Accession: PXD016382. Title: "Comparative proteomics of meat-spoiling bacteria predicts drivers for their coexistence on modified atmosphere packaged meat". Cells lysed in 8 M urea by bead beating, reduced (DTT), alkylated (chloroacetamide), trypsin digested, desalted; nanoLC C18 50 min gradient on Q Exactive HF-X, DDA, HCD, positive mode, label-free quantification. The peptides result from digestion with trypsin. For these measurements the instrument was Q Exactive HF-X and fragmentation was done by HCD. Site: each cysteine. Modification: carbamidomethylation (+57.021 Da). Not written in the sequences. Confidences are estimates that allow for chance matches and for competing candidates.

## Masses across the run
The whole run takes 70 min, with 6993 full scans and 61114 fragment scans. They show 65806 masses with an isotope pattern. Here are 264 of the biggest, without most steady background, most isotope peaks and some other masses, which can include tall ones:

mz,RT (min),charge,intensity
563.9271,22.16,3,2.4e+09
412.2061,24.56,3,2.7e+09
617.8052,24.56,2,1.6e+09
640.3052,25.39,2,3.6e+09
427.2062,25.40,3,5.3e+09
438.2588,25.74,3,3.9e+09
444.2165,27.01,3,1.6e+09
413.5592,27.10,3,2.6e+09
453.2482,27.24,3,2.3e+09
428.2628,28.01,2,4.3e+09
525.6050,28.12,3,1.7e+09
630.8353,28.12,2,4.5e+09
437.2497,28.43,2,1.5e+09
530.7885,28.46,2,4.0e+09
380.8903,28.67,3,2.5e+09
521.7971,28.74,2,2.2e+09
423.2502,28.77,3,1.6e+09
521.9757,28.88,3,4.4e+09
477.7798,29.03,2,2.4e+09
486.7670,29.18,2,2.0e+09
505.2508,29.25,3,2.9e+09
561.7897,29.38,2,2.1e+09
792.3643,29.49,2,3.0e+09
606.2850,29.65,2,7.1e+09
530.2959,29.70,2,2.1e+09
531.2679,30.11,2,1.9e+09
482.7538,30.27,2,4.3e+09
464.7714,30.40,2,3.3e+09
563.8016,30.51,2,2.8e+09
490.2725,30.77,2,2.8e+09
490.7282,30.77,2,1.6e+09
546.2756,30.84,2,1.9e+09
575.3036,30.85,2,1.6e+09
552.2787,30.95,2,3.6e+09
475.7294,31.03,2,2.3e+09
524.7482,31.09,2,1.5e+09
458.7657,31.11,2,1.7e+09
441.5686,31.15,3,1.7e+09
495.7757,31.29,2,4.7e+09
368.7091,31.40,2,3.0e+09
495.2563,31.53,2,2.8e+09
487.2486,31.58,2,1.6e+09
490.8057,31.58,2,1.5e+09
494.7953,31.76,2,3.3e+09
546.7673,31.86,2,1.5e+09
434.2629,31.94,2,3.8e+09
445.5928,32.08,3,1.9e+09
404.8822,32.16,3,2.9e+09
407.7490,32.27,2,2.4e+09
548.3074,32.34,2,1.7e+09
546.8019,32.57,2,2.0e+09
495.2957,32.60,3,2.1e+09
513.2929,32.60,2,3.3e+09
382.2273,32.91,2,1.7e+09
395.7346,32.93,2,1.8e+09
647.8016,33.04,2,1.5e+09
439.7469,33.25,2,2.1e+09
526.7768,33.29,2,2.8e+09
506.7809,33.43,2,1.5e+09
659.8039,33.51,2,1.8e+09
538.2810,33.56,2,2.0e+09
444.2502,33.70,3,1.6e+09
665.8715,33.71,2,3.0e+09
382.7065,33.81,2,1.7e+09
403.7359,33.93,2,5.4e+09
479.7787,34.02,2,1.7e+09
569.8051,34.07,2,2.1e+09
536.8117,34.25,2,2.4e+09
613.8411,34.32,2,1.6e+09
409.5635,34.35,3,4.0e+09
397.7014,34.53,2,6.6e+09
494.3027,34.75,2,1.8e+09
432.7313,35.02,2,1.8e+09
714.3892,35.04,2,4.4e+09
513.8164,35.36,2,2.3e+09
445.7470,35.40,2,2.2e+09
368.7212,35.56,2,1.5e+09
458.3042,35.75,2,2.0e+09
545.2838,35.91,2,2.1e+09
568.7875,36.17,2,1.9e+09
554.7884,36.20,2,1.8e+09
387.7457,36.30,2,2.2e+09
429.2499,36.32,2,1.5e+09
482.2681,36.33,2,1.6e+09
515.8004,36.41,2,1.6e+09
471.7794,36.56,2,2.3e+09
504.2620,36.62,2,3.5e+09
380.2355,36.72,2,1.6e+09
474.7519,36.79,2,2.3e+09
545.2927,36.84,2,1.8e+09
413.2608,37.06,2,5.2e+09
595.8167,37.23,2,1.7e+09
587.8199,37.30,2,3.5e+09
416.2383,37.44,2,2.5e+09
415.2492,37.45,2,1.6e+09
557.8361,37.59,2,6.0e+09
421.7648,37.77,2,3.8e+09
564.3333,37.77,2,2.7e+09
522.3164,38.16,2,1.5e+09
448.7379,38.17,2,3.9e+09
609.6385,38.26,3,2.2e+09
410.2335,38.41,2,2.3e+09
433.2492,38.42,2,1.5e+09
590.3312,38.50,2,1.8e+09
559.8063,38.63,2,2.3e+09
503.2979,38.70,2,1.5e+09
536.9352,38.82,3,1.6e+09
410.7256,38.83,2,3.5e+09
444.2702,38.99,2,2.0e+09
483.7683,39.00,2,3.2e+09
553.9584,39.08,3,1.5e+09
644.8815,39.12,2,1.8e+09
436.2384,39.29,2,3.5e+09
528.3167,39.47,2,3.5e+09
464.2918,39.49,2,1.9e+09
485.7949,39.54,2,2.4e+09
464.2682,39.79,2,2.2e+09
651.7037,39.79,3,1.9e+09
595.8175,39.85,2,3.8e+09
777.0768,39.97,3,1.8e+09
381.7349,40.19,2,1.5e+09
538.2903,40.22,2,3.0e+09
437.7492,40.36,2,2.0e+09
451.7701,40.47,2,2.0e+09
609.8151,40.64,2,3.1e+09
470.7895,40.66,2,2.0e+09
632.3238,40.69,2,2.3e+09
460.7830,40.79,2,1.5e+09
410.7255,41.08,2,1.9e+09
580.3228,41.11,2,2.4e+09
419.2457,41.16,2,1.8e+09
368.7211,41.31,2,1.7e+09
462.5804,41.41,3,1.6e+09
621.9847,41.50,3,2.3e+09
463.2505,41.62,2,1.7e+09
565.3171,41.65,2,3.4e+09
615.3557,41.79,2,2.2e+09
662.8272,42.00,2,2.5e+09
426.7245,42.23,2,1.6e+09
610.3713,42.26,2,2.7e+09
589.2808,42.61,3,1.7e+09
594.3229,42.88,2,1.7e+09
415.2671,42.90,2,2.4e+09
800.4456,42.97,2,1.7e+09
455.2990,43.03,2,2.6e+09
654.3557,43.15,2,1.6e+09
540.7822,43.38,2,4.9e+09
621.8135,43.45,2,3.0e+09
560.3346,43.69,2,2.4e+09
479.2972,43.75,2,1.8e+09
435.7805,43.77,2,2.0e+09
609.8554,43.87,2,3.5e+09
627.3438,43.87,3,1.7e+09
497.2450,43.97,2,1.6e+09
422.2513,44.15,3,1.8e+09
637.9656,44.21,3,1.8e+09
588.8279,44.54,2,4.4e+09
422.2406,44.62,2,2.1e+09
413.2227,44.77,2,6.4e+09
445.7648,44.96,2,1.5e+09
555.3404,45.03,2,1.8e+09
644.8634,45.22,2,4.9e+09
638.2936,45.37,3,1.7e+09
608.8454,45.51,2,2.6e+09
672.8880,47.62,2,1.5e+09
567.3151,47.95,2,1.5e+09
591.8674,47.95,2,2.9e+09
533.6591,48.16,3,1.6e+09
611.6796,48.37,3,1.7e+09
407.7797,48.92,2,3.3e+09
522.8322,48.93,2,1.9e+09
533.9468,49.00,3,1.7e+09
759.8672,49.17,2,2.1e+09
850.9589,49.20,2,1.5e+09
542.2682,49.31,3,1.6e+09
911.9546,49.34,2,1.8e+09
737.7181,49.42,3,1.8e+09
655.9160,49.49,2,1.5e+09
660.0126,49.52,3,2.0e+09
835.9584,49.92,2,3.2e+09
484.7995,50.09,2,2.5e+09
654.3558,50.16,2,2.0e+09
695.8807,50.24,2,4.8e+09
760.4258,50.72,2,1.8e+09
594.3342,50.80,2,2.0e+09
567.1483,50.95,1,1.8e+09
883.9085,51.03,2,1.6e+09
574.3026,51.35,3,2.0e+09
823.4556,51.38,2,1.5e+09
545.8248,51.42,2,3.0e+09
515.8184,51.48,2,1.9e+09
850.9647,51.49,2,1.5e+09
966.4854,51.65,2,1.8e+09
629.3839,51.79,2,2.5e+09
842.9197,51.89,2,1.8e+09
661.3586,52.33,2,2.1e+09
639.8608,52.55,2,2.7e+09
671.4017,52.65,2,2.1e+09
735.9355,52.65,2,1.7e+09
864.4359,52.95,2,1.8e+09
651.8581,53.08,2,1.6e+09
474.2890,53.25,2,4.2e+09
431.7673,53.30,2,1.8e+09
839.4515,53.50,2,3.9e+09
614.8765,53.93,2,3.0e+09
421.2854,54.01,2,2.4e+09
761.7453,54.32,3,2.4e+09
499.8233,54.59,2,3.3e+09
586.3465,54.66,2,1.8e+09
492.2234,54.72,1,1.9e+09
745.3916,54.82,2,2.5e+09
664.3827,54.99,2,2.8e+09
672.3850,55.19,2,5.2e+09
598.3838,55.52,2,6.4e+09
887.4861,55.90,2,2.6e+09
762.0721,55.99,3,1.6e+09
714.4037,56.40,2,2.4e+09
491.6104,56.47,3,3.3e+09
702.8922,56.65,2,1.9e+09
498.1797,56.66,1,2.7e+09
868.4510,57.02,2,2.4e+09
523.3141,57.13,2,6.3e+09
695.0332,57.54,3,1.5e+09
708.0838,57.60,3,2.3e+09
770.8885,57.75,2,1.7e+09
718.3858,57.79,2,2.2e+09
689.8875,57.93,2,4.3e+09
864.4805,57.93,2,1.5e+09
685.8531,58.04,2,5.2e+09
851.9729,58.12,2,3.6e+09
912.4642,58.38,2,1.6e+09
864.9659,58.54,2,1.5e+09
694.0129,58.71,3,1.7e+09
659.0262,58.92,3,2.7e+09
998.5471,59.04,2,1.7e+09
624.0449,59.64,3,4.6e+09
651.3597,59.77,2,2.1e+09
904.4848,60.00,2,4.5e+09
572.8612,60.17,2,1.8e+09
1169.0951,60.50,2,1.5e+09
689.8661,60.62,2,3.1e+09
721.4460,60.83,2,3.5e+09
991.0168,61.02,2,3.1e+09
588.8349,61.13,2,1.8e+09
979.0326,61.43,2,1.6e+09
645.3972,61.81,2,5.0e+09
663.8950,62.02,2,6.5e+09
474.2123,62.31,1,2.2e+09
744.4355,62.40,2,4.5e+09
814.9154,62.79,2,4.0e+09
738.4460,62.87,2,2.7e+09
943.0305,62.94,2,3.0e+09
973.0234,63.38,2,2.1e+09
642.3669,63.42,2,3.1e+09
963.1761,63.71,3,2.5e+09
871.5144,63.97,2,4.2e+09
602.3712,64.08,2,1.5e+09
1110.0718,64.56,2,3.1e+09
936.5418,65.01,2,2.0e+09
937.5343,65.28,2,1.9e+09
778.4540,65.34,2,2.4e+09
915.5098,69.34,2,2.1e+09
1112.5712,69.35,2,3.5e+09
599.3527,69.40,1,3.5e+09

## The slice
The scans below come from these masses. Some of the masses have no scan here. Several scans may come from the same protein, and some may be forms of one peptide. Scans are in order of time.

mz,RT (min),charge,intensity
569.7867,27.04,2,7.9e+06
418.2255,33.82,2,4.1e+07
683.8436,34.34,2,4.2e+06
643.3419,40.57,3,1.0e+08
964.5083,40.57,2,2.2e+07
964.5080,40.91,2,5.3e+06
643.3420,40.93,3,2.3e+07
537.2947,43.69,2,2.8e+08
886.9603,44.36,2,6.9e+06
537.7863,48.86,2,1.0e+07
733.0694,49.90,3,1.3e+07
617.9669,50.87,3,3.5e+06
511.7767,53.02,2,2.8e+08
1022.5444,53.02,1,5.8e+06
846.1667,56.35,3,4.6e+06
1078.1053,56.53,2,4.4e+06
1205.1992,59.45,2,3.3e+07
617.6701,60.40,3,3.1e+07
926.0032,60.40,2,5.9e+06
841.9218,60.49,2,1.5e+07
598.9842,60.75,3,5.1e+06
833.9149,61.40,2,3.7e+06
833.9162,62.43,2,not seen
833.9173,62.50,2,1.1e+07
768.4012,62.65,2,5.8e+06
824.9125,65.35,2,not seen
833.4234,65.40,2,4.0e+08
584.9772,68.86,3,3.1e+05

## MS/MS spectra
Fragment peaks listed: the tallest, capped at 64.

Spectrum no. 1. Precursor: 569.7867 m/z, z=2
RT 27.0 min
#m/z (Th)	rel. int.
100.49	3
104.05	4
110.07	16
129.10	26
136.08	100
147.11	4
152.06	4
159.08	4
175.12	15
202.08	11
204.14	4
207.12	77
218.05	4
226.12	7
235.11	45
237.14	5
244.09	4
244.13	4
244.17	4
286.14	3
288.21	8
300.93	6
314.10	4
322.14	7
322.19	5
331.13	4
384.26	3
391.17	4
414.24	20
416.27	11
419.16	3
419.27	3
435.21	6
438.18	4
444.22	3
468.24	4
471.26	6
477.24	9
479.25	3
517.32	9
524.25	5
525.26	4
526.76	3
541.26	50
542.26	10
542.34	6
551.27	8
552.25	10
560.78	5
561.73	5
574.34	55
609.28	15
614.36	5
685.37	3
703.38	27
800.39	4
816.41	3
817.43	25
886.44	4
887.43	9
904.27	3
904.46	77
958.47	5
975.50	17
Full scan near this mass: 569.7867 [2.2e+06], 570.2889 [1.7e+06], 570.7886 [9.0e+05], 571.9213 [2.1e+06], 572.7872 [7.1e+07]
Proposed peptide: YASNEGTQIR
Confidence: firm
Other contenders: nothing close
Source protein: Cyclic nucleotide-binding protein (CKN69_09815, A0A7Z8CX55)
Identified fragments:
175.12 y1
288.21 y2
416.27 y3
517.32 y4
574.34 y5
703.38 y6
817.43 y7
904.46 y8
975.50 y9
235.11 b2
322.14 b3
685.37 y6-H2O
887.43 y8-NH3
444.22 y8-NH3(2+)
958.47 y9-NH3
479.25 y9-H2O(2+)
419.16 b4-NH3
207.12 a2
560.78 p-H2O(2+)
159.08 internal-AS
202.08 internal-SN
244.09 internal-NE
136.08 immonium Y

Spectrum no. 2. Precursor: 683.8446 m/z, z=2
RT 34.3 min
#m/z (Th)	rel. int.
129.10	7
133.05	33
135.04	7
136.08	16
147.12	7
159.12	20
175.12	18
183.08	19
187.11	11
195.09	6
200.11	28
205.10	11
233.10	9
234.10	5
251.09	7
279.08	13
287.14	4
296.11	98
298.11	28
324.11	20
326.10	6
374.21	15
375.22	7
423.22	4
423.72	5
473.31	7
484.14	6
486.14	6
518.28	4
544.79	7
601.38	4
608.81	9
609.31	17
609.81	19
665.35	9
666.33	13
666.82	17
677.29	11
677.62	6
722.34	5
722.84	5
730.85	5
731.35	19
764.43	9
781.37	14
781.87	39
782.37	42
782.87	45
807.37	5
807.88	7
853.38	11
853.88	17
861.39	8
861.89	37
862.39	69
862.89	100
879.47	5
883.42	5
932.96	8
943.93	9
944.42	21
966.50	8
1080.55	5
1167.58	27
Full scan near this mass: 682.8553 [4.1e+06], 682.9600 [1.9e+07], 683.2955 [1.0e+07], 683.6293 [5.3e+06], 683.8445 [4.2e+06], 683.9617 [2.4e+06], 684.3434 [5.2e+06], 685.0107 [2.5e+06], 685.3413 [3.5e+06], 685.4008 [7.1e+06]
Proposed peptide: AQSNSDYQVNLK
Confidence: good
Other contenders: nothing close
Source protein: Cyclic nucleotide-binding protein (CKN69_09815, A0A7Z8CX55)
Identified fragments:
147.12 y1
473.31 y4
764.43 y6
879.47 y7
966.50 y8
1080.55 y9
1167.58 y10
200.11 b2
287.14 b3
129.10 y1-H2O
374.21 y6-NH3(2+)
183.08 b2-NH3
136.08 immonium Y

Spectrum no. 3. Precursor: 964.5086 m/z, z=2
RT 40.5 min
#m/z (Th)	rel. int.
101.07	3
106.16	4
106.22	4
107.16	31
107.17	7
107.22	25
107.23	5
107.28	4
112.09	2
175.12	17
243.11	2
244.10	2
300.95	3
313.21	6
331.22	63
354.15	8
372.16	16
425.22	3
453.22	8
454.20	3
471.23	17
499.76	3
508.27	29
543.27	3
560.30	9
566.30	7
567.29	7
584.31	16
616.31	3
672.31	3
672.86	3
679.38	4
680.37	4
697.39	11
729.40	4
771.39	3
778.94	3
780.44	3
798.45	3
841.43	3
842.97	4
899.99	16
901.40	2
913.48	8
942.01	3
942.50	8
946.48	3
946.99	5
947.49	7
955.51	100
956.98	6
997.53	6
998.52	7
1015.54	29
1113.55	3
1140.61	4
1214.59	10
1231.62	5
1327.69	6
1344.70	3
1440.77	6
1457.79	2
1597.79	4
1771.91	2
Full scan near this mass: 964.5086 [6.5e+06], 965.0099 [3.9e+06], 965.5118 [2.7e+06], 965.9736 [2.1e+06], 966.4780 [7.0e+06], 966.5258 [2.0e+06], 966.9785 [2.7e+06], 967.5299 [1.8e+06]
Proposed peptide: ENQVLITDQVVENDRR
Confidence: firm
Other contenders: nothing close
Source protein: 2,3,4,5-tetrahydropyridine-2,6-dicarboxylate N-acetyltransferase (dapD, A0A2R8A1P9)
Identified fragments:
175.12 y1
331.22 y2
560.30 y4
1015.54 y8
508.27 y8(2+)
1231.62 y10
616.31 y10(2+)
1344.70 y11
672.86 y11(2+)
1457.79 y12
729.40 y12(2+)
778.94 y13(2+)
842.97 y14(2+)
899.99 y15(2+)
244.10 b2
372.16 b3
471.23 b4
584.31 b5
697.39 b6
798.45 b7
913.48 b8
1140.61 b10
1597.79 b14
313.21 y2-H2O
543.27 y4-NH3
672.31 y5-NH3
771.39 y6-NH3
997.53 y8-H2O
998.52 y8-NH3
499.76 y8-NH3(2+)
1113.55 y9-NH3
1214.59 y10-NH3
1327.69 y11-NH3
1440.77 y12-NH3
354.15 b3-H2O
453.22 b4-H2O
454.20 b4-NH3
566.30 b5-H2O
567.29 b5-NH3
679.38 b6-H2O
680.37 b6-NH3
780.44 b7-H2O
955.51 p-H2O(2+)
243.11 internal-NQ
101.07 immonium Q
112.09 immonium R-NH3

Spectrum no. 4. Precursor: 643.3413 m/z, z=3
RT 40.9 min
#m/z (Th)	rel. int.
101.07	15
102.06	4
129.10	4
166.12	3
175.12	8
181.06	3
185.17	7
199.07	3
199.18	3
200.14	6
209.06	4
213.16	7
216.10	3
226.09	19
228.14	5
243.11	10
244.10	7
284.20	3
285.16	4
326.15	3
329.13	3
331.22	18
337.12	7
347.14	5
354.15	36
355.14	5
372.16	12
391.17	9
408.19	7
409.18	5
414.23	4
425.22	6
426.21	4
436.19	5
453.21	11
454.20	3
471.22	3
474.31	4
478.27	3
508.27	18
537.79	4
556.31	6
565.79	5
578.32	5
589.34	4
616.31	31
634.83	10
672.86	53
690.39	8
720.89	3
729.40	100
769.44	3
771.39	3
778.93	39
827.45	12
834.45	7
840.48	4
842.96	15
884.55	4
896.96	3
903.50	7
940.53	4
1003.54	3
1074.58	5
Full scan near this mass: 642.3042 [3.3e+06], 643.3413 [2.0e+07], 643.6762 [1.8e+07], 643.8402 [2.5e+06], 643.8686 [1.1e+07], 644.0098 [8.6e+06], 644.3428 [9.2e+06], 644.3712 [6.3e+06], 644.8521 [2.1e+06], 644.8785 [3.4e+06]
Same neutral mass as scan 3, at another charge and at about the same time. The peaks in common include scan 3's y1, y2, y8(2+), y10(2+), y11(2+), y12(2+), y13(2+) and y14(2+).
Proposed peptide: ENQVLITDQVVENDRR
Confidence: firm
Other contenders: nothing close
Source protein: 2,3,4,5-tetrahydropyridine-2,6-dicarboxylate N-acetyltransferase (dapD, A0A2R8A1P9)
Identified fragments:
175.12 y1
331.22 y2
166.12 y2(2+)
508.27 y8(2+)
565.79 y9(2+)
616.31 y10(2+)
672.86 y11(2+)
729.40 y12(2+)
778.93 y13(2+)
842.96 y14(2+)
244.10 b2
372.16 b3
471.22 b4
771.39 y6-NH3
834.45 y14-NH3(2+)
226.09 b2-H2O
354.15 b3-H2O
453.21 b4-H2O
454.20 b4-NH3
102.06 a1
216.10 a2
200.14 internal-QV-CO
228.14 internal-QV
243.11 internal-NQ
101.07 immonium Q
Likely co-fragmented peptide: VLAYAYKPFSK (2+), giving b2 213.16, b3 284.20, y4 478.27, y6 769.44, y7 840.48, y8 1003.54, y9 1074.58

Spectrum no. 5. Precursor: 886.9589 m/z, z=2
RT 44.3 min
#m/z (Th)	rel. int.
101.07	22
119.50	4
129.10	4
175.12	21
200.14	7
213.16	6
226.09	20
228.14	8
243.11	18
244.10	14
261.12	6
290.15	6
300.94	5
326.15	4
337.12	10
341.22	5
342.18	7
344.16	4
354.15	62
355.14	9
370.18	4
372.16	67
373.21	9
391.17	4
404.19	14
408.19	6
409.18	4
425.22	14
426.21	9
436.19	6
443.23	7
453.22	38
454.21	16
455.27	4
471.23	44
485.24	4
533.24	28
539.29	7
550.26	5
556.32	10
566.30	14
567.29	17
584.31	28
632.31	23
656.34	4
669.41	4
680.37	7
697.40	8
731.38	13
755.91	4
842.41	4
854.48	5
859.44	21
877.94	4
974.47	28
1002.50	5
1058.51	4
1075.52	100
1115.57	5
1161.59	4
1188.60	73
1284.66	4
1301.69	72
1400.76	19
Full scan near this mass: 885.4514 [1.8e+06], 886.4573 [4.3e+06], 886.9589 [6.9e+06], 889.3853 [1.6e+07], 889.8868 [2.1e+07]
Proposed peptide: ENQVLITDQVVENDR picked at isotope +1
Confidence: firm
Other contenders: nothing close
Source protein: 2,3,4,5-tetrahydropyridine-2,6-dicarboxylate N-acetyltransferase (dapD, A0A2R8A1P9)
Identified fragments:
175.12 y1
290.15 y2
404.19 y3
533.24 y4
632.31 y5
731.38 y6
859.44 y7
974.47 y8
1075.52 y9
1188.60 y10
1301.69 y11
1400.76 y12
244.10 b2
372.16 b3
471.23 b4
584.31 b5
697.40 b6
842.41 y7-NH3
1284.66 y11-NH3
755.91 y13-H2O(2+)
226.09 b2-H2O
354.15 b3-H2O
453.22 b4-H2O
566.30 b5-H2O
567.29 b5-NH3
680.37 b6-NH3
344.16 a3
443.23 a4
877.94 p-NH3(2+)
200.14 internal-QV-CO
213.16 internal-VL
228.14 internal-QV
243.11 internal-NQ
341.22 internal-QVL
101.07 immonium Q

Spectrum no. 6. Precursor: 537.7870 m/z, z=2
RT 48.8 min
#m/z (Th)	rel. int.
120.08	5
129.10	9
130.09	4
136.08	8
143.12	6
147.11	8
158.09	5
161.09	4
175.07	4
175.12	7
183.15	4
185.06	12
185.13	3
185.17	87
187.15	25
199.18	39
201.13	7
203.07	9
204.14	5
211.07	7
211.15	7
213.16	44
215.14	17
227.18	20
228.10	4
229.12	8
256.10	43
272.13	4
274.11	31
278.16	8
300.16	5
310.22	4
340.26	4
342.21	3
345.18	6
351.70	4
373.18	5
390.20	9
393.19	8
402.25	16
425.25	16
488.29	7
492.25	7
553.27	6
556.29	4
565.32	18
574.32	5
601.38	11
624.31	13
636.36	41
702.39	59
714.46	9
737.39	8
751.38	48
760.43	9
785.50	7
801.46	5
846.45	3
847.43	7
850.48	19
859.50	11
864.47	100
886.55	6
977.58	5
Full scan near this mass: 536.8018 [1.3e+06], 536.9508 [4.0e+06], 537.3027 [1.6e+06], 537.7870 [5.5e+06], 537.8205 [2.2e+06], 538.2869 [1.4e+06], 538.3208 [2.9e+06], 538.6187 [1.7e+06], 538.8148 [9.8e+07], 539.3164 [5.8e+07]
Proposed peptide: N(deam)SAVPLVDMK
Confidence: firm
Other contenders: nothing close
Source protein: 2,3,4,5-tetrahydropyridine-2,6-dicarboxylate N-acetyltransferase (dapD, A0A2R8A1P9)
Identified fragments:
147.11 y1
278.16 y2
393.19 y3
492.25 y4
702.39 y6
351.70 y6(2+)
801.46 y7
203.07 b2
274.11 b3
373.18 b4
129.10 y1-H2O
130.09 y1-NH3
185.06 b2-H2O
256.10 b3-H2O
175.07 a2
345.18 a4
310.22 internal-VPL
425.25 internal-PLVD
556.29 internal-PLVDM

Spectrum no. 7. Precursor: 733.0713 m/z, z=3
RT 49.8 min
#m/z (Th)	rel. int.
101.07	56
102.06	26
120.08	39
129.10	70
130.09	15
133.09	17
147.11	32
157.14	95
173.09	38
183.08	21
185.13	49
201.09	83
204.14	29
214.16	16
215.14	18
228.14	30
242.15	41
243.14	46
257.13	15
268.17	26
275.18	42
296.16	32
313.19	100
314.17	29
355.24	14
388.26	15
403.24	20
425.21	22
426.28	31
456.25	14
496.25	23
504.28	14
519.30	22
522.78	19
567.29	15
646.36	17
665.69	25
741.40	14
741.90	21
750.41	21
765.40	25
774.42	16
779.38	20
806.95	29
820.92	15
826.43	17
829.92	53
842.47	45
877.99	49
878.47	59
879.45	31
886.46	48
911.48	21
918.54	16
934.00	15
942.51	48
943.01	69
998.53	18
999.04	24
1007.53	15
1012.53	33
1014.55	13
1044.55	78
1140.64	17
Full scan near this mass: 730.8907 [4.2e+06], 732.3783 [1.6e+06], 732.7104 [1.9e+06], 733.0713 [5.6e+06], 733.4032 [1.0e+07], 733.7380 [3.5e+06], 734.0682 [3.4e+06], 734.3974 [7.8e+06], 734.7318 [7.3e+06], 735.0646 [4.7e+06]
Proposed peptide: AIQLIEEQFITHQAATQQK
Confidence: firm
Other contenders: nothing close
Source protein: Mevalonate kinase (mvk, A0AAW8R9G5)
Identified fragments:
147.11 y1
275.18 y2
403.24 y3
504.28 y4
646.36 y6
774.42 y7
911.48 y8
1012.53 y9
765.40 y13(2+)
829.92 y14(2+)
886.46 y15(2+)
943.01 y16(2+)
185.13 b2
313.19 b3
426.28 b4
129.10 y1-H2O
130.09 y1-NH3
820.92 y14-H2O(2+)
934.00 y16-H2O(2+)
998.53 y17-NH3(2+)
296.16 b3-NH3
157.14 a2
355.24 internal-IQL
101.07 immonium Q
102.06 immonium E
120.08 immonium F
999.04 y17-NH3(2+) isotope

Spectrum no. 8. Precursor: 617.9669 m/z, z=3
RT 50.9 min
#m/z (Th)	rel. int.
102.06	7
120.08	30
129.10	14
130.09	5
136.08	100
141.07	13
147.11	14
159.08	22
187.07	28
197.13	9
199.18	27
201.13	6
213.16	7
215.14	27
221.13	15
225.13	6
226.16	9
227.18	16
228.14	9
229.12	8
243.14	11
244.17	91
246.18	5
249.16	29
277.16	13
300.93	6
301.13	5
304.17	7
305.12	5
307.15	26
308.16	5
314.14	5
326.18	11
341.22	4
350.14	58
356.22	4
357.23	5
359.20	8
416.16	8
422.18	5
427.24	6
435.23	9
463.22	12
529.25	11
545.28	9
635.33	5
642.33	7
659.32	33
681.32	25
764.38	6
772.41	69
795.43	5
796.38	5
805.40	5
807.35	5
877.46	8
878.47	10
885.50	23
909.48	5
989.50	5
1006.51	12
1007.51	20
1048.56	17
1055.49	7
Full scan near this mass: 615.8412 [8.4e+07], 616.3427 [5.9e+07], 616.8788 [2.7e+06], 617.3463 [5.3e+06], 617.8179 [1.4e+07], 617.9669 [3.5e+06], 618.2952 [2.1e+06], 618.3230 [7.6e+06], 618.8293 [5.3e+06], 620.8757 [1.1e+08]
Proposed peptide: ELTFPDTIQHFTN(deam)CK
Confidence: good
Other contenders: nothing close
Source protein: 2,3,4,5-tetrahydropyridine-2,6-dicarboxylate N-acetyltransferase (dapD, A0A2R8A1P9)
Identified fragments:
147.11 y1
307.15 y2
422.18 y3
807.35 y6
681.32 y11(2+)
243.14 b2
129.10 y1-H2O
130.09 y1-NH3
225.13 b2-H2O
326.18 b3-H2O
102.06 a1
215.14 a2
120.08 immonium F

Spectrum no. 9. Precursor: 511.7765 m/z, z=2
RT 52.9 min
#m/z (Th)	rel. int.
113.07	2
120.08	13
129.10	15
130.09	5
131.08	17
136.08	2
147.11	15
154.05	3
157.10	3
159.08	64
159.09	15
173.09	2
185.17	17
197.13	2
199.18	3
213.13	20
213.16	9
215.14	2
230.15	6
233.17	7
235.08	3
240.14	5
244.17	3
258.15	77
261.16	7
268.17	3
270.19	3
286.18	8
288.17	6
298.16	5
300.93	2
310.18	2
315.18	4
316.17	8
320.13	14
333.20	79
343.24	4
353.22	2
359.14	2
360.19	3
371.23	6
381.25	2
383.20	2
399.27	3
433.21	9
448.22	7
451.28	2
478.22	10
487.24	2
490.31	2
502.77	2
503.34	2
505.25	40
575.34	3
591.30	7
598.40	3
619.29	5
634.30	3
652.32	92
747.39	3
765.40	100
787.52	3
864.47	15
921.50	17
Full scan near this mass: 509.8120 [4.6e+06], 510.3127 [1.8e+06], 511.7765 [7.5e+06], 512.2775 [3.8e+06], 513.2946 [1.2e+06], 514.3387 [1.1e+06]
Proposed peptide: TGVLFGDWK
Confidence: firm
Other contenders: nothing close
Source protein: 2,3,4,5-tetrahydropyridine-2,6-dicarboxylate N-acetyltransferase (dapD, A0A2R8A1P9)
Identified fragments:
147.11 y1
333.20 y2
448.22 y3
505.25 y4
652.32 y5
765.40 y6
383.20 y6(2+)
864.47 y7
921.50 y8
159.08 b2
258.15 b3
371.23 b4
129.10 y1-H2O
130.09 y1-NH3
316.17 y2-NH3
487.24 y4-H2O
634.30 y5-H2O
747.39 y6-H2O
240.14 b3-H2O
353.22 b4-H2O
131.08 a2
230.15 a3
343.24 a4
502.77 p-H2O(2+)
157.10 internal-GV
185.17 internal-VL-CO
213.16 internal-VL
233.17 internal-LF-CO
261.16 internal-LF
270.19 internal-GVL
320.13 internal-FGD
359.14 internal-GDW
433.21 internal-LFGD
120.08 immonium F
159.09 immonium W

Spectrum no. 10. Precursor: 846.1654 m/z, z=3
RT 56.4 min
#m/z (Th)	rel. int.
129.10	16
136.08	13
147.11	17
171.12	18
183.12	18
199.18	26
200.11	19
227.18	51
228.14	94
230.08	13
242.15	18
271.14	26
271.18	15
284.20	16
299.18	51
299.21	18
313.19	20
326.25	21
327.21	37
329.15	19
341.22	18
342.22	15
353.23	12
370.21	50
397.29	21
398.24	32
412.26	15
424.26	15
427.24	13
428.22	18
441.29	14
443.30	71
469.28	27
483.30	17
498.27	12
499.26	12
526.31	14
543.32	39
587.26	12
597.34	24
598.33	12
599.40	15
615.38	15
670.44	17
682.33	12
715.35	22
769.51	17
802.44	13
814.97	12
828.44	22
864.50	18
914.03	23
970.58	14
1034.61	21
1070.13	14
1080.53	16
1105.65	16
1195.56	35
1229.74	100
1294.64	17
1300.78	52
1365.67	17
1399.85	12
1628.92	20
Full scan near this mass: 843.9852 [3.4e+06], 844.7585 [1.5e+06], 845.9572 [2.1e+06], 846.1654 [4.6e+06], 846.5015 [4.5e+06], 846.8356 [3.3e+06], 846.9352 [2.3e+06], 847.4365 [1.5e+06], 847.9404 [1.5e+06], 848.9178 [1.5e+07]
Proposed peptide: GAVVAAGAIVVNDVAPYTVVAGVPAKK
Confidence: firm
Other contenders: nothing close
Source protein: 2,3,4,5-tetrahydropyridine-2,6-dicarboxylate N-acetyltransferase (dapD, A0A2R8A1P9)
Identified fragments:
147.11 y1
443.30 y4
599.40 y6
670.44 y7
1229.74 y12
615.38 y12(2+)
1300.78 y13
1399.85 y14
1628.92 y16
814.97 y16(2+)
864.50 y17(2+)
914.03 y18(2+)
970.58 y19(2+)
1034.61 y21(2+)
1070.13 y22(2+)
1105.65 y23(2+)
228.14 b3
327.21 b4
398.24 b5
469.28 b6
526.31 b7
597.34 b8
129.10 y1-H2O
299.21 a4
441.29 a6
171.12 internal-AV
200.11 internal-AAG
230.08 internal-ND
242.15 internal-VAA
271.14 internal-AAGA
284.20 internal-AIV
299.18 internal-VAAG
313.19 internal-VVN
329.15 internal-VND
341.22 internal-AVVA
428.22 internal-VVND
136.08 immonium Y

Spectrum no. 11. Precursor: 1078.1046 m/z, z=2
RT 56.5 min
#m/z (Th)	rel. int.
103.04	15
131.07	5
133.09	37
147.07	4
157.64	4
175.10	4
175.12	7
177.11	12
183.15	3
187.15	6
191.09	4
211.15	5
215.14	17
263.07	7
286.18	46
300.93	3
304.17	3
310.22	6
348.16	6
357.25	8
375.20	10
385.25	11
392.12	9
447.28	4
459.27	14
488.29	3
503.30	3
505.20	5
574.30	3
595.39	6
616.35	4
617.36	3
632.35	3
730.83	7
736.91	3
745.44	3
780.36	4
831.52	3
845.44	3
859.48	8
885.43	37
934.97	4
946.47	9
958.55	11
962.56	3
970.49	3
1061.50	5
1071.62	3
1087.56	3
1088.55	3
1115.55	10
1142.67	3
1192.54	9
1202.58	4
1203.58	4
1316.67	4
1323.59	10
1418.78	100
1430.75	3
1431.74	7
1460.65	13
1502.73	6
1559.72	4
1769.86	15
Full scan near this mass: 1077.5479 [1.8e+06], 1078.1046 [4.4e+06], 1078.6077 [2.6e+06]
Proposed peptide: unidentified

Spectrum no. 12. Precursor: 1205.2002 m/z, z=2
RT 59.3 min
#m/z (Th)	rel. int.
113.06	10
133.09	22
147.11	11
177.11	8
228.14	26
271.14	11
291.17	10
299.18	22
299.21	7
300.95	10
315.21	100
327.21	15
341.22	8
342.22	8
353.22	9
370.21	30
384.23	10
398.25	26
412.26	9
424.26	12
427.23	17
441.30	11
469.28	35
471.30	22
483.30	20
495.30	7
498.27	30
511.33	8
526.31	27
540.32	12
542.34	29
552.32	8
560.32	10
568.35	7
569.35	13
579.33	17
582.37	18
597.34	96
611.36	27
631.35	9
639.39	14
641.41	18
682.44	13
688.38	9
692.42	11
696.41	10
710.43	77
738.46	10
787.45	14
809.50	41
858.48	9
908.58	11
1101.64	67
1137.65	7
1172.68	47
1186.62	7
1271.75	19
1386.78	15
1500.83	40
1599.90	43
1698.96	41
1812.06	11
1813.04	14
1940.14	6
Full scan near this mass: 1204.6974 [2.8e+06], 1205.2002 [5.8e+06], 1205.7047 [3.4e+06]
Proposed peptide: GAVVAAGAIVVNDVAPYTVVAGVPAK picked at isotope +1
Confidence: firm
Other contenders: nothing close
Source protein: 2,3,4,5-tetrahydropyridine-2,6-dicarboxylate N-acetyltransferase (dapD, A0A2R8A1P9)
Identified fragments:
147.11 y1
315.21 y3
471.30 y5
542.34 y6
641.41 y7
1101.64 y11
1172.68 y12
1271.75 y13
1386.78 y14
1500.83 y15
1599.90 y16
1698.96 y17
1812.06 y18
228.14 b3
327.21 b4
398.25 b5
469.28 b6
526.31 b7
597.34 b8
710.43 b9
809.50 b10
1137.65 b13
579.33 b8-H2O
692.42 b9-H2O
299.21 a4
569.35 a8
682.44 a9
271.14 internal-AAGA
299.18 internal-VAAG
341.22 internal-AVVA
560.32 internal-PYTVV
631.35 internal-PYTVVA

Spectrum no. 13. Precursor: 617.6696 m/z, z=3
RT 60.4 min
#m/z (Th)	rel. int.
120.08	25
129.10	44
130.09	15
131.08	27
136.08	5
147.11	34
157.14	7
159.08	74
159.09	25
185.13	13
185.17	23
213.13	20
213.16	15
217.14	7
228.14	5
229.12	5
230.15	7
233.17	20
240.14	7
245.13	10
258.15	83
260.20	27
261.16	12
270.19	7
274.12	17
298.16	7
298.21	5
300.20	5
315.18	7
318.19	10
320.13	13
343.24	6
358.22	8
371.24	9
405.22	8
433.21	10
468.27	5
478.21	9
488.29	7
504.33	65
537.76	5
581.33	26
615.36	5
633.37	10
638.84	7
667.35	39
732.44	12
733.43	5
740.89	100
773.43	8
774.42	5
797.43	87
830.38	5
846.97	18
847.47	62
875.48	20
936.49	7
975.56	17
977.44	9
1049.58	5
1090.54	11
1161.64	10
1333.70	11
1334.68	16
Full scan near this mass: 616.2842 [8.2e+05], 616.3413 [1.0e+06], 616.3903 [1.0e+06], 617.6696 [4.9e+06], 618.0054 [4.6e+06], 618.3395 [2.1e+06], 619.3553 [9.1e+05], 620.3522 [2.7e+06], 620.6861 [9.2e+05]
Against scan 9, this peptide measures about 828.45 Da heavier. Recurring here: that scan's b2, b3, b4 and y1. Shifted by that mass, divided by the ion's charge: that scan's y2 to 1161.64 (y9 here), y4 to 1333.70 (y11 here), y6(2+) to 797.43 (y13(2+) here).
Proposed peptide: TGVLFGDWKDVEPFLK
Confidence: firm
Other contenders: nothing close
Source protein: 2,3,4,5-tetrahydropyridine-2,6-dicarboxylate N-acetyltransferase (dapD, A0A2R8A1P9)
Identified fragments:
147.11 y1
260.20 y2
504.33 y4
633.37 y5
732.44 y6
847.47 y7
975.56 y8
488.29 y8(2+)
1161.64 y9
581.33 y9(2+)
638.84 y10(2+)
1333.70 y11
667.35 y11(2+)
740.89 y12(2+)
797.43 y13(2+)
846.97 y14(2+)
875.48 y15(2+)
159.08 b2
258.15 b3
371.24 b4
129.10 y1-H2O
130.09 y1-NH3
615.36 y5-H2O
240.14 b3-H2O
131.08 a2
230.15 a3
343.24 a4
185.17 internal-VL-CO
213.16 internal-VL
217.14 internal-PF-CO
229.12 internal-VE
233.17 internal-LF-CO
245.13 internal-PF
261.16 internal-LF
318.19 internal-LFG
320.13 internal-FGD
358.22 internal-PFL
433.21 internal-LFGD
120.08 immonium F
159.09 immonium W

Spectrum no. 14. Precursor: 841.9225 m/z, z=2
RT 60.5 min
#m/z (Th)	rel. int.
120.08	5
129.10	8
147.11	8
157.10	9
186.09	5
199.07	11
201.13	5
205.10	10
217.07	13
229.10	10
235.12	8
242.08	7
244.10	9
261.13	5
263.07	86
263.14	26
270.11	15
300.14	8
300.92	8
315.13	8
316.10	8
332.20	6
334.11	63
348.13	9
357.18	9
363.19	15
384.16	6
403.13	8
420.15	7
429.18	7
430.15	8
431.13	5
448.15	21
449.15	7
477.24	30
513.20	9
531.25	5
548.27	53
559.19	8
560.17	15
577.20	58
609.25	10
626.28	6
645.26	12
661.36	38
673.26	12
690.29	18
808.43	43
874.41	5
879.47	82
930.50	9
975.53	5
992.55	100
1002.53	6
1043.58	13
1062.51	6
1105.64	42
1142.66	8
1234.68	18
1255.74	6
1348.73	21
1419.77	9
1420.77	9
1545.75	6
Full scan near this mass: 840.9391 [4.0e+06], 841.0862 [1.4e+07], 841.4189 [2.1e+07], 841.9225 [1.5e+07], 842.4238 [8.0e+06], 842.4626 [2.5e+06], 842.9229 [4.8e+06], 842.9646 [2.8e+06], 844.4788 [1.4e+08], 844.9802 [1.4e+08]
Proposed peptide: M(ox)DANEIIAFIANSEK picked at isotope +1
Confidence: firm
Other contenders: nothing close
Source protein: 2,3,4,5-tetrahydropyridine-2,6-dicarboxylate N-acetyltransferase (dapD, A0A2R8A1P9)
Identified fragments:
147.11 y1
363.19 y3
477.24 y4
548.27 y5
661.36 y6
808.43 y7
879.47 y8
992.55 y9
1105.64 y10
1234.68 y11
1348.73 y12
1419.77 y13
263.07 b2
334.11 b3
448.15 b4
577.20 b5
690.29 b6
874.41 b8
129.10 y1-H2O
531.25 y5-NH3
975.53 y9-NH3
199.07 b2-CH4SO
270.11 b3-CH4SO
316.10 b3-H2O
384.16 b4-CH4SO
431.13 b4-NH3
513.20 b5-CH4SO
559.19 b5-H2O
560.17 b5-NH3
626.28 b6-CH4SO
673.26 b6-NH3
186.09 internal-AN
244.10 internal-NE
315.13 internal-ANE
332.20 internal-IAF
357.18 internal-NEI
120.08 immonium F
1420.77 y13 isotope

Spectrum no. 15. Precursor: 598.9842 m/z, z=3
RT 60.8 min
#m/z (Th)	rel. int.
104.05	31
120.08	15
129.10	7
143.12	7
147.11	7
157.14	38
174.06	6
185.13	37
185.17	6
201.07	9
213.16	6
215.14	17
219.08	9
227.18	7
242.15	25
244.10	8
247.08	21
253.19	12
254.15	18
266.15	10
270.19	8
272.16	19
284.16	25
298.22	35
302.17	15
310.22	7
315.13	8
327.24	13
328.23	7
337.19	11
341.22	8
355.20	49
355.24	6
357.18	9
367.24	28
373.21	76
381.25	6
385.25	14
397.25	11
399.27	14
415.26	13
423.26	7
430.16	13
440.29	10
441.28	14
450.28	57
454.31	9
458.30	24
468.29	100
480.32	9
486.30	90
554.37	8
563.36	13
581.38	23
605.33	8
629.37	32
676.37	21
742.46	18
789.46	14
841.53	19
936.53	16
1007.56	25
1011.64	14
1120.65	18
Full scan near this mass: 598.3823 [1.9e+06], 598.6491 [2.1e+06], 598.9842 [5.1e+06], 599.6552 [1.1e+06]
Proposed peptide: MDANEIIAFIANSEKK picked at isotope +1
Confidence: good
Other contenders: nothing close
Source protein: 2,3,4,5-tetrahydropyridine-2,6-dicarboxylate N-acetyltransferase (dapD, A0A2R8A1P9)
Identified fragments:
147.11 y1
605.33 y5
676.37 y6
789.46 y7
936.53 y8
1007.56 y9
1120.65 y10
247.08 b2
129.10 y1-H2O
219.08 a2
104.05 immonium M
120.08 immonium F

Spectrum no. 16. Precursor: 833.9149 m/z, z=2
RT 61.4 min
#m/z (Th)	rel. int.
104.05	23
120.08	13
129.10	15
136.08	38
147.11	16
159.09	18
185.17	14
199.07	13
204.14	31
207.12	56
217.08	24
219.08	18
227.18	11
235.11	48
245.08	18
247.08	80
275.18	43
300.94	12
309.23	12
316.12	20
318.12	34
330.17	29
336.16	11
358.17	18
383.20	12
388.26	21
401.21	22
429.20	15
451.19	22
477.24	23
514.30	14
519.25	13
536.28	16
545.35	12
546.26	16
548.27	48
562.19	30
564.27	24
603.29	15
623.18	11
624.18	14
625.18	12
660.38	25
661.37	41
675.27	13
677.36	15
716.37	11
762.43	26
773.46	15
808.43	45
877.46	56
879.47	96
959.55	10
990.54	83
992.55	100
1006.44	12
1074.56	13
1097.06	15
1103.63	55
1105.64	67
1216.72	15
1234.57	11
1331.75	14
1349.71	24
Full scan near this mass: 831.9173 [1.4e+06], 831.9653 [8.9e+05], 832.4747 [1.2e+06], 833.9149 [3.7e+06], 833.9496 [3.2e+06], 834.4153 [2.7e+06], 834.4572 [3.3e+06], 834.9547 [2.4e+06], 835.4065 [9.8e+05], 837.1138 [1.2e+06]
Proposed peptide: MDAN(deam)EIIAFIANSEK
Confidence: firm
Other contenders: nothing close
Source protein: 2,3,4,5-tetrahydropyridine-2,6-dicarboxylate N-acetyltransferase (dapD, A0A2R8A1P9)
Identified fragments:
147.11 y1
477.24 y4
548.27 y5
808.43 y7
879.47 y8
992.55 y9
1105.64 y10
1349.71 y12
247.08 b2
318.12 b3
562.19 b5
675.27 b6
129.10 y1-H2O
219.08 a2
316.12 internal-AN(deam)E
358.17 internal-N(deam)EI
429.20 internal-AN(deam)EI
104.05 immonium M
120.08 immonium F

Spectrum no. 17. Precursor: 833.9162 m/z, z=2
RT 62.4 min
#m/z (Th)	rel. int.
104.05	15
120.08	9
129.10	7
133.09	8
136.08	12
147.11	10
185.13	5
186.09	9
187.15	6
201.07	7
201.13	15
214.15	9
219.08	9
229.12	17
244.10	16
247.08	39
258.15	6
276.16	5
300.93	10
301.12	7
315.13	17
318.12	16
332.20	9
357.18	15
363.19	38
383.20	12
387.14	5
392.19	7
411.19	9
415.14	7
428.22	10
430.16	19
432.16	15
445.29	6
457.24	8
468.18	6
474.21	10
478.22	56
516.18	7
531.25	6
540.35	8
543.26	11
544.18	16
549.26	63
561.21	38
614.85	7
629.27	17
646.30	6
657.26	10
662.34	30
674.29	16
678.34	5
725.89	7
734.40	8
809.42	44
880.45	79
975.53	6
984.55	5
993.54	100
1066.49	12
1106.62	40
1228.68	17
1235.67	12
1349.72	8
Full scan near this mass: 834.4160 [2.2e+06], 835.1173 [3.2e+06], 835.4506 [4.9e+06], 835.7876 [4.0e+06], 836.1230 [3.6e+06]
The same precursor as scan 16. A modification may sit on another residue here, which would move the fragments between the two sites. Recurring here: scan 16's b2, b3, y1 and y12.
Proposed peptide: MDANEIIAFIAN(deam)SEK
Confidence: firm
Other contenders: nothing close
Source protein: 2,3,4,5-tetrahydropyridine-2,6-dicarboxylate N-acetyltransferase (dapD, A0A2R8A1P9)
Identified fragments:
147.11 y1
276.16 y2
363.19 y3
478.22 y4
549.26 y5
662.34 y6
809.42 y7
880.45 y8
993.54 y9
1106.62 y10
1235.67 y11
1349.72 y12
247.08 b2
318.12 b3
432.16 b4
561.21 b5
674.29 b6
129.10 y1-H2O
258.15 y2-H2O
531.25 y5-H2O
975.53 y9-H2O
415.14 b4-NH3
544.18 b5-NH3
657.26 b6-NH3
219.08 a2
646.30 a6
185.13 internal-IA
186.09 internal-AN
244.10 internal-NE
301.12 internal-DAN
315.13 internal-ANE
332.20 internal-IAF
357.18 internal-NEI
428.22 internal-ANEI
430.16 internal-DANE
445.29 internal-IIAF
104.05 immonium M
120.08 immonium F

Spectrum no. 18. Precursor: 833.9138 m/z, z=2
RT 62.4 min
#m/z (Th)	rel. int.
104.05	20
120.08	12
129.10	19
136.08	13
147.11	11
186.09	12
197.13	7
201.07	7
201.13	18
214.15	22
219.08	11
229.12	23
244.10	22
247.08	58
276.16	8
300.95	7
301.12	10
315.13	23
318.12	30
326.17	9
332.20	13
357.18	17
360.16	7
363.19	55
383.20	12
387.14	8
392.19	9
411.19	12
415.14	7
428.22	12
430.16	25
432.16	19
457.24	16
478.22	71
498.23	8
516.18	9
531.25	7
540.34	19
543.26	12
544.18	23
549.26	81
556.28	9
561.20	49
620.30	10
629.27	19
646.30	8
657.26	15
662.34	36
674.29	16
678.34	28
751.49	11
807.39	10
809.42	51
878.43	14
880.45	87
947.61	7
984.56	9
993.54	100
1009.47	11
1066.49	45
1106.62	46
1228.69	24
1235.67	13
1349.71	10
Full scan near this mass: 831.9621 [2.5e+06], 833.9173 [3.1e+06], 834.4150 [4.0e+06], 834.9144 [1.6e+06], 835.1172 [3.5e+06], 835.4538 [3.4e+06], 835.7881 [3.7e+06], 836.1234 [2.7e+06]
The same precursor as scan 16. A modification may sit on another residue here, which would move the fragments between the two sites. Shared peaks include that scan's b2, b3, y1 and y12.
Proposed peptide: MDANEIIAFIAN(deam)SEK
Confidence: firm
Other contenders: nothing close
Source protein: 2,3,4,5-tetrahydropyridine-2,6-dicarboxylate N-acetyltransferase (dapD, A0A2R8A1P9)
Identified fragments:
147.11 y1
276.16 y2
363.19 y3
478.22 y4
549.26 y5
662.34 y6
809.42 y7
880.45 y8
993.54 y9
1106.62 y10
1235.67 y11
1349.71 y12
247.08 b2
318.12 b3
432.16 b4
561.20 b5
674.29 b6
129.10 y1-H2O
531.25 y5-H2O
415.14 b4-NH3
544.18 b5-NH3
657.26 b6-NH3
219.08 a2
646.30 a6
186.09 internal-AN
244.10 internal-NE
301.12 internal-DAN
315.13 internal-ANE
332.20 internal-IAF
357.18 internal-NEI
428.22 internal-ANEI
430.16 internal-DANE
104.05 immonium M
120.08 immonium F

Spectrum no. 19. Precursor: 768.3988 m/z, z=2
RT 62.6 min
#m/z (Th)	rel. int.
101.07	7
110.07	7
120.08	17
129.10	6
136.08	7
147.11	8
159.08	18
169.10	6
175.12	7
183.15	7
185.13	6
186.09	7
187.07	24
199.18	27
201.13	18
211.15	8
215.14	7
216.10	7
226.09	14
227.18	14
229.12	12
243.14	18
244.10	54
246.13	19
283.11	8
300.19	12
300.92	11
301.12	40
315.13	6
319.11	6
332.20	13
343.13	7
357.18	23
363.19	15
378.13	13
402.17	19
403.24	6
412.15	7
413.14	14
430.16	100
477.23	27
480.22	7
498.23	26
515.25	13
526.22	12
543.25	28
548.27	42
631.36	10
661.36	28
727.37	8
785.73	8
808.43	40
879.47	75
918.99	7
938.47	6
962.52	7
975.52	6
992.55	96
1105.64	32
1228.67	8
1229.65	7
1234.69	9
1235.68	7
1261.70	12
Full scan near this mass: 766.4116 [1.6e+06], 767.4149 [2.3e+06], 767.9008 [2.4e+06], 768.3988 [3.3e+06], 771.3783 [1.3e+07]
Proposed peptide: DANEIIAFIANSEK picked at isotope +1
Confidence: firm
Other contenders: nothing close
Source protein: 2,3,4,5-tetrahydropyridine-2,6-dicarboxylate N-acetyltransferase (dapD, A0A2R8A1P9)
Identified fragments:
147.11 y1
363.19 y3
477.23 y4
548.27 y5
661.36 y6
808.43 y7
879.47 y8
992.55 y9
1105.64 y10
1234.69 y11
187.07 b2
301.12 b3
430.16 b4
543.25 b5
727.37 b7
129.10 y1-H2O
975.52 y9-NH3
283.11 b3-H2O
412.15 b4-H2O
413.14 b4-NH3
526.22 b5-NH3
159.08 a2
402.17 a4
515.25 a5
185.13 internal-IA
186.09 internal-AN
199.18 internal-II-CO
215.14 internal-EI-CO
216.10 internal-NE-CO
226.09 internal-NE-H2O
227.18 internal-II
243.14 internal-EI
244.10 internal-NE
315.13 internal-ANE
332.20 internal-IAF
357.18 internal-NEI
403.24 internal-AFIA
120.08 immonium F

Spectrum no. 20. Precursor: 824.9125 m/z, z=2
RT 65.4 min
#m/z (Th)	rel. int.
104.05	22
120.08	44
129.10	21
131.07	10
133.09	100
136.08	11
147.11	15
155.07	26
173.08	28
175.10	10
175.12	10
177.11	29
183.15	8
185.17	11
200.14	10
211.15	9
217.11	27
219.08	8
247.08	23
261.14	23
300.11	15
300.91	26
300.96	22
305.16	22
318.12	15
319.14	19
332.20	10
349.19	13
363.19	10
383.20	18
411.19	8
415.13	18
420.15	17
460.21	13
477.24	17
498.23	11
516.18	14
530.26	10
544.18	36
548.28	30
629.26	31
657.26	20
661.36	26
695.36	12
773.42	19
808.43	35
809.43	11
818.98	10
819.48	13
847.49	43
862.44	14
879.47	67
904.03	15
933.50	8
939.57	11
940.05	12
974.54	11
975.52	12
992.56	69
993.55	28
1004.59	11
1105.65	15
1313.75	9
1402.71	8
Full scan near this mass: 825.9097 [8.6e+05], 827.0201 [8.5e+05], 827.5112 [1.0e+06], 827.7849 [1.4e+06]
Relative to scan 18, this peptide measures about 18.00 Da lighter. The peaks in common include that scan's b2, b3, y1 and y3.
Proposed peptide: MDAN(-nh3)EIIAFIANSEK
Confidence: fair
Other contenders: nothing close
Source protein: 2,3,4,5-tetrahydropyridine-2,6-dicarboxylate N-acetyltransferase (dapD, A0A2R8A1P9), if the peptide is right
Identified fragments:
147.11 y1
363.19 y3
477.24 y4
548.28 y5
661.36 y6
808.43 y7
879.47 y8
992.56 y9
1105.65 y10
247.08 b2
318.12 b3
415.13 b4
544.18 b5
657.26 b6
129.10 y1-H2O
460.21 y4-NH3
530.26 y5-H2O
862.44 y8-NH3
974.54 y9-H2O
975.52 y9-NH3
300.11 b3-H2O
219.08 a2
516.18 a5
629.26 a6
332.20 internal-IAF
104.05 immonium M
120.08 immonium F

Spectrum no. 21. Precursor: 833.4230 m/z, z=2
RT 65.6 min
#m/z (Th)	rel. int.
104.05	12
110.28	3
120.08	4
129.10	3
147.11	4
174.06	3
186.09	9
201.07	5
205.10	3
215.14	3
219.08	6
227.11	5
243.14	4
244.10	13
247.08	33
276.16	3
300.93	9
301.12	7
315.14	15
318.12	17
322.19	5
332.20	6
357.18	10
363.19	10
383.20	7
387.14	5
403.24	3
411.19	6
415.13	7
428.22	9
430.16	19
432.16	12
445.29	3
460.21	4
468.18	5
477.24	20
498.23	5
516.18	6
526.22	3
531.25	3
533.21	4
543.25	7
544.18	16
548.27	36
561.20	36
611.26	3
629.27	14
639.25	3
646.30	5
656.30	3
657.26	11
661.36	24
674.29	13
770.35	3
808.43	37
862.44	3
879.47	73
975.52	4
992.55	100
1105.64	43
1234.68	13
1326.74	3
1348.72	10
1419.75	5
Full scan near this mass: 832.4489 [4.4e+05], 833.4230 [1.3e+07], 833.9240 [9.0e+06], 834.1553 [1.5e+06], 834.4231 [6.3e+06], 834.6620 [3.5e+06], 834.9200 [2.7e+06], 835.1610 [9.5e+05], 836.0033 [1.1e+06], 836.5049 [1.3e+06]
Relative to scan 18, this peptide measures about 0.98 Da lighter. Shared peaks include that scan's b2, b3, b4, b5, b6, y1, y2 and y3. Moved by the same mass: scan 18's y4 to 477.24, y5 to 548.27, y6 to 661.36, y7 to 808.43, y8 to 879.47.
Proposed peptide: MDANEIIAFIANSEK
Confidence: firm
Other contenders: nothing close
Source protein: 2,3,4,5-tetrahydropyridine-2,6-dicarboxylate N-acetyltransferase (dapD, A0A2R8A1P9)
Identified fragments:
147.11 y1
276.16 y2
363.19 y3
477.24 y4
548.27 y5
661.36 y6
808.43 y7
879.47 y8
992.55 y9
1105.64 y10
1234.68 y11
1348.72 y12
247.08 b2
318.12 b3
432.16 b4
561.20 b5
674.29 b6
129.10 y1-H2O
460.21 y4-NH3
531.25 y5-NH3
862.44 y8-NH3
975.52 y9-NH3
415.13 b4-NH3
544.18 b5-NH3
657.26 b6-NH3
770.35 b7-NH3
219.08 a2
533.21 a5
646.30 a6
186.09 internal-AN
215.14 internal-EI-CO
243.14 internal-EI
244.10 internal-NE
301.12 internal-DAN
315.14 internal-ANE
332.20 internal-IAF
357.18 internal-NEI
403.24 internal-AFIA
428.22 internal-ANEI
430.16 internal-DANE
445.29 internal-IIAF
104.05 immonium M
120.08 immonium F

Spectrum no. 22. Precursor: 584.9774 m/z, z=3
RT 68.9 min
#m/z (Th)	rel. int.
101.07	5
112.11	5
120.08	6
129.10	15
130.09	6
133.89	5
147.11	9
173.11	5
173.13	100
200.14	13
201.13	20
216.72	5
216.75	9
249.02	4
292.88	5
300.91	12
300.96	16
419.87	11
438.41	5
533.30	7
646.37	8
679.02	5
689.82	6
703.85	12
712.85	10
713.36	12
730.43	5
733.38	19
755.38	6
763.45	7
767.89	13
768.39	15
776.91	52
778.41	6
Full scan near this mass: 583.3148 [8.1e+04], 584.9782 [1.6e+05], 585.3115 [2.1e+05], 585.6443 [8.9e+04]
Proposed peptide: unidentified

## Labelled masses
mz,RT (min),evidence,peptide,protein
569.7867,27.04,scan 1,YASNEGTQIR,Cyclic nucleotide-binding protein (A0A7Z8CX55)
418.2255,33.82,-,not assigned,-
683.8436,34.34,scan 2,AQSNSDYQVNLK,Cyclic nucleotide-binding protein (A0A7Z8CX55)
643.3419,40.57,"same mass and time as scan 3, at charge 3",ENQVLITDQVVENDRR,dapD
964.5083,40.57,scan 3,ENQVLITDQVVENDRR,dapD
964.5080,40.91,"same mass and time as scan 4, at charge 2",ENQVLITDQVVENDRR,dapD
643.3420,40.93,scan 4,ENQVLITDQVVENDRR,dapD
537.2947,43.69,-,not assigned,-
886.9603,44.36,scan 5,ENQVLITDQVVENDR picked at isotope +1,dapD
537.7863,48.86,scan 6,N(deam)SAVPLVDMK,dapD
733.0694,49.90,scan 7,AIQLIEEQFITHQAATQQK,mvk
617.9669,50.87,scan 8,ELTFPDTIQHFTN(deam)CK,dapD
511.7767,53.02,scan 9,TGVLFGDWK,dapD
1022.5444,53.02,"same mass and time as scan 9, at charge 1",TGVLFGDWK,dapD
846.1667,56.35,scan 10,GAVVAAGAIVVNDVAPYTVVAGVPAKK,dapD
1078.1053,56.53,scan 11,not assigned,-
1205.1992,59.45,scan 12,GAVVAAGAIVVNDVAPYTVVAGVPAK picked at isotope +1,dapD
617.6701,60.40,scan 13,TGVLFGDWKDVEPFLK,dapD
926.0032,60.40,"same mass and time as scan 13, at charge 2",TGVLFGDWKDVEPFLK,dapD
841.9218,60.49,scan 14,M(ox)DANEIIAFIANSEK picked at isotope +1,dapD
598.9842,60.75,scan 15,MDANEIIAFIANSEKK picked at isotope +1,dapD
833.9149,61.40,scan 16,MDAN(deam)EIIAFIANSEK,dapD
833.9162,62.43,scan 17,MDANEIIAFIAN(deam)SEK,dapD
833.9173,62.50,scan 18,MDANEIIAFIAN(deam)SEK,dapD
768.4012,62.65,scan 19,DANEIIAFIANSEK picked at isotope +1,dapD
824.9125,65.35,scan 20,MDAN(-nh3)EIIAFIANSEK (uncertain),"dapD, if the peptide is right"
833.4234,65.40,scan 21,MDANEIIAFIANSEK,dapD
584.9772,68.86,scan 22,not assigned,-

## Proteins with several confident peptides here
- Scans 1 and 2: 2 peptides of Cyclic nucleotide-binding protein (CKN69_09815, A0A7Z8CX55). These scans cover residues 15-24 and 179-190 of its 239 residues.
- Scans 3, 4, 5, 6, 8, 9, 10, 12, 13, 14, 15, 16, 17, 18, 19 and 21: 11 peptides of 2,3,4,5-tetrahydropyridine-2,6-dicarboxylate N-acetyltransferase (dapD, A0A2R8A1P9). These scans cover residues 1-16, 29-85 and 186-212 of its 233 residues. Scan 20 may belong here too.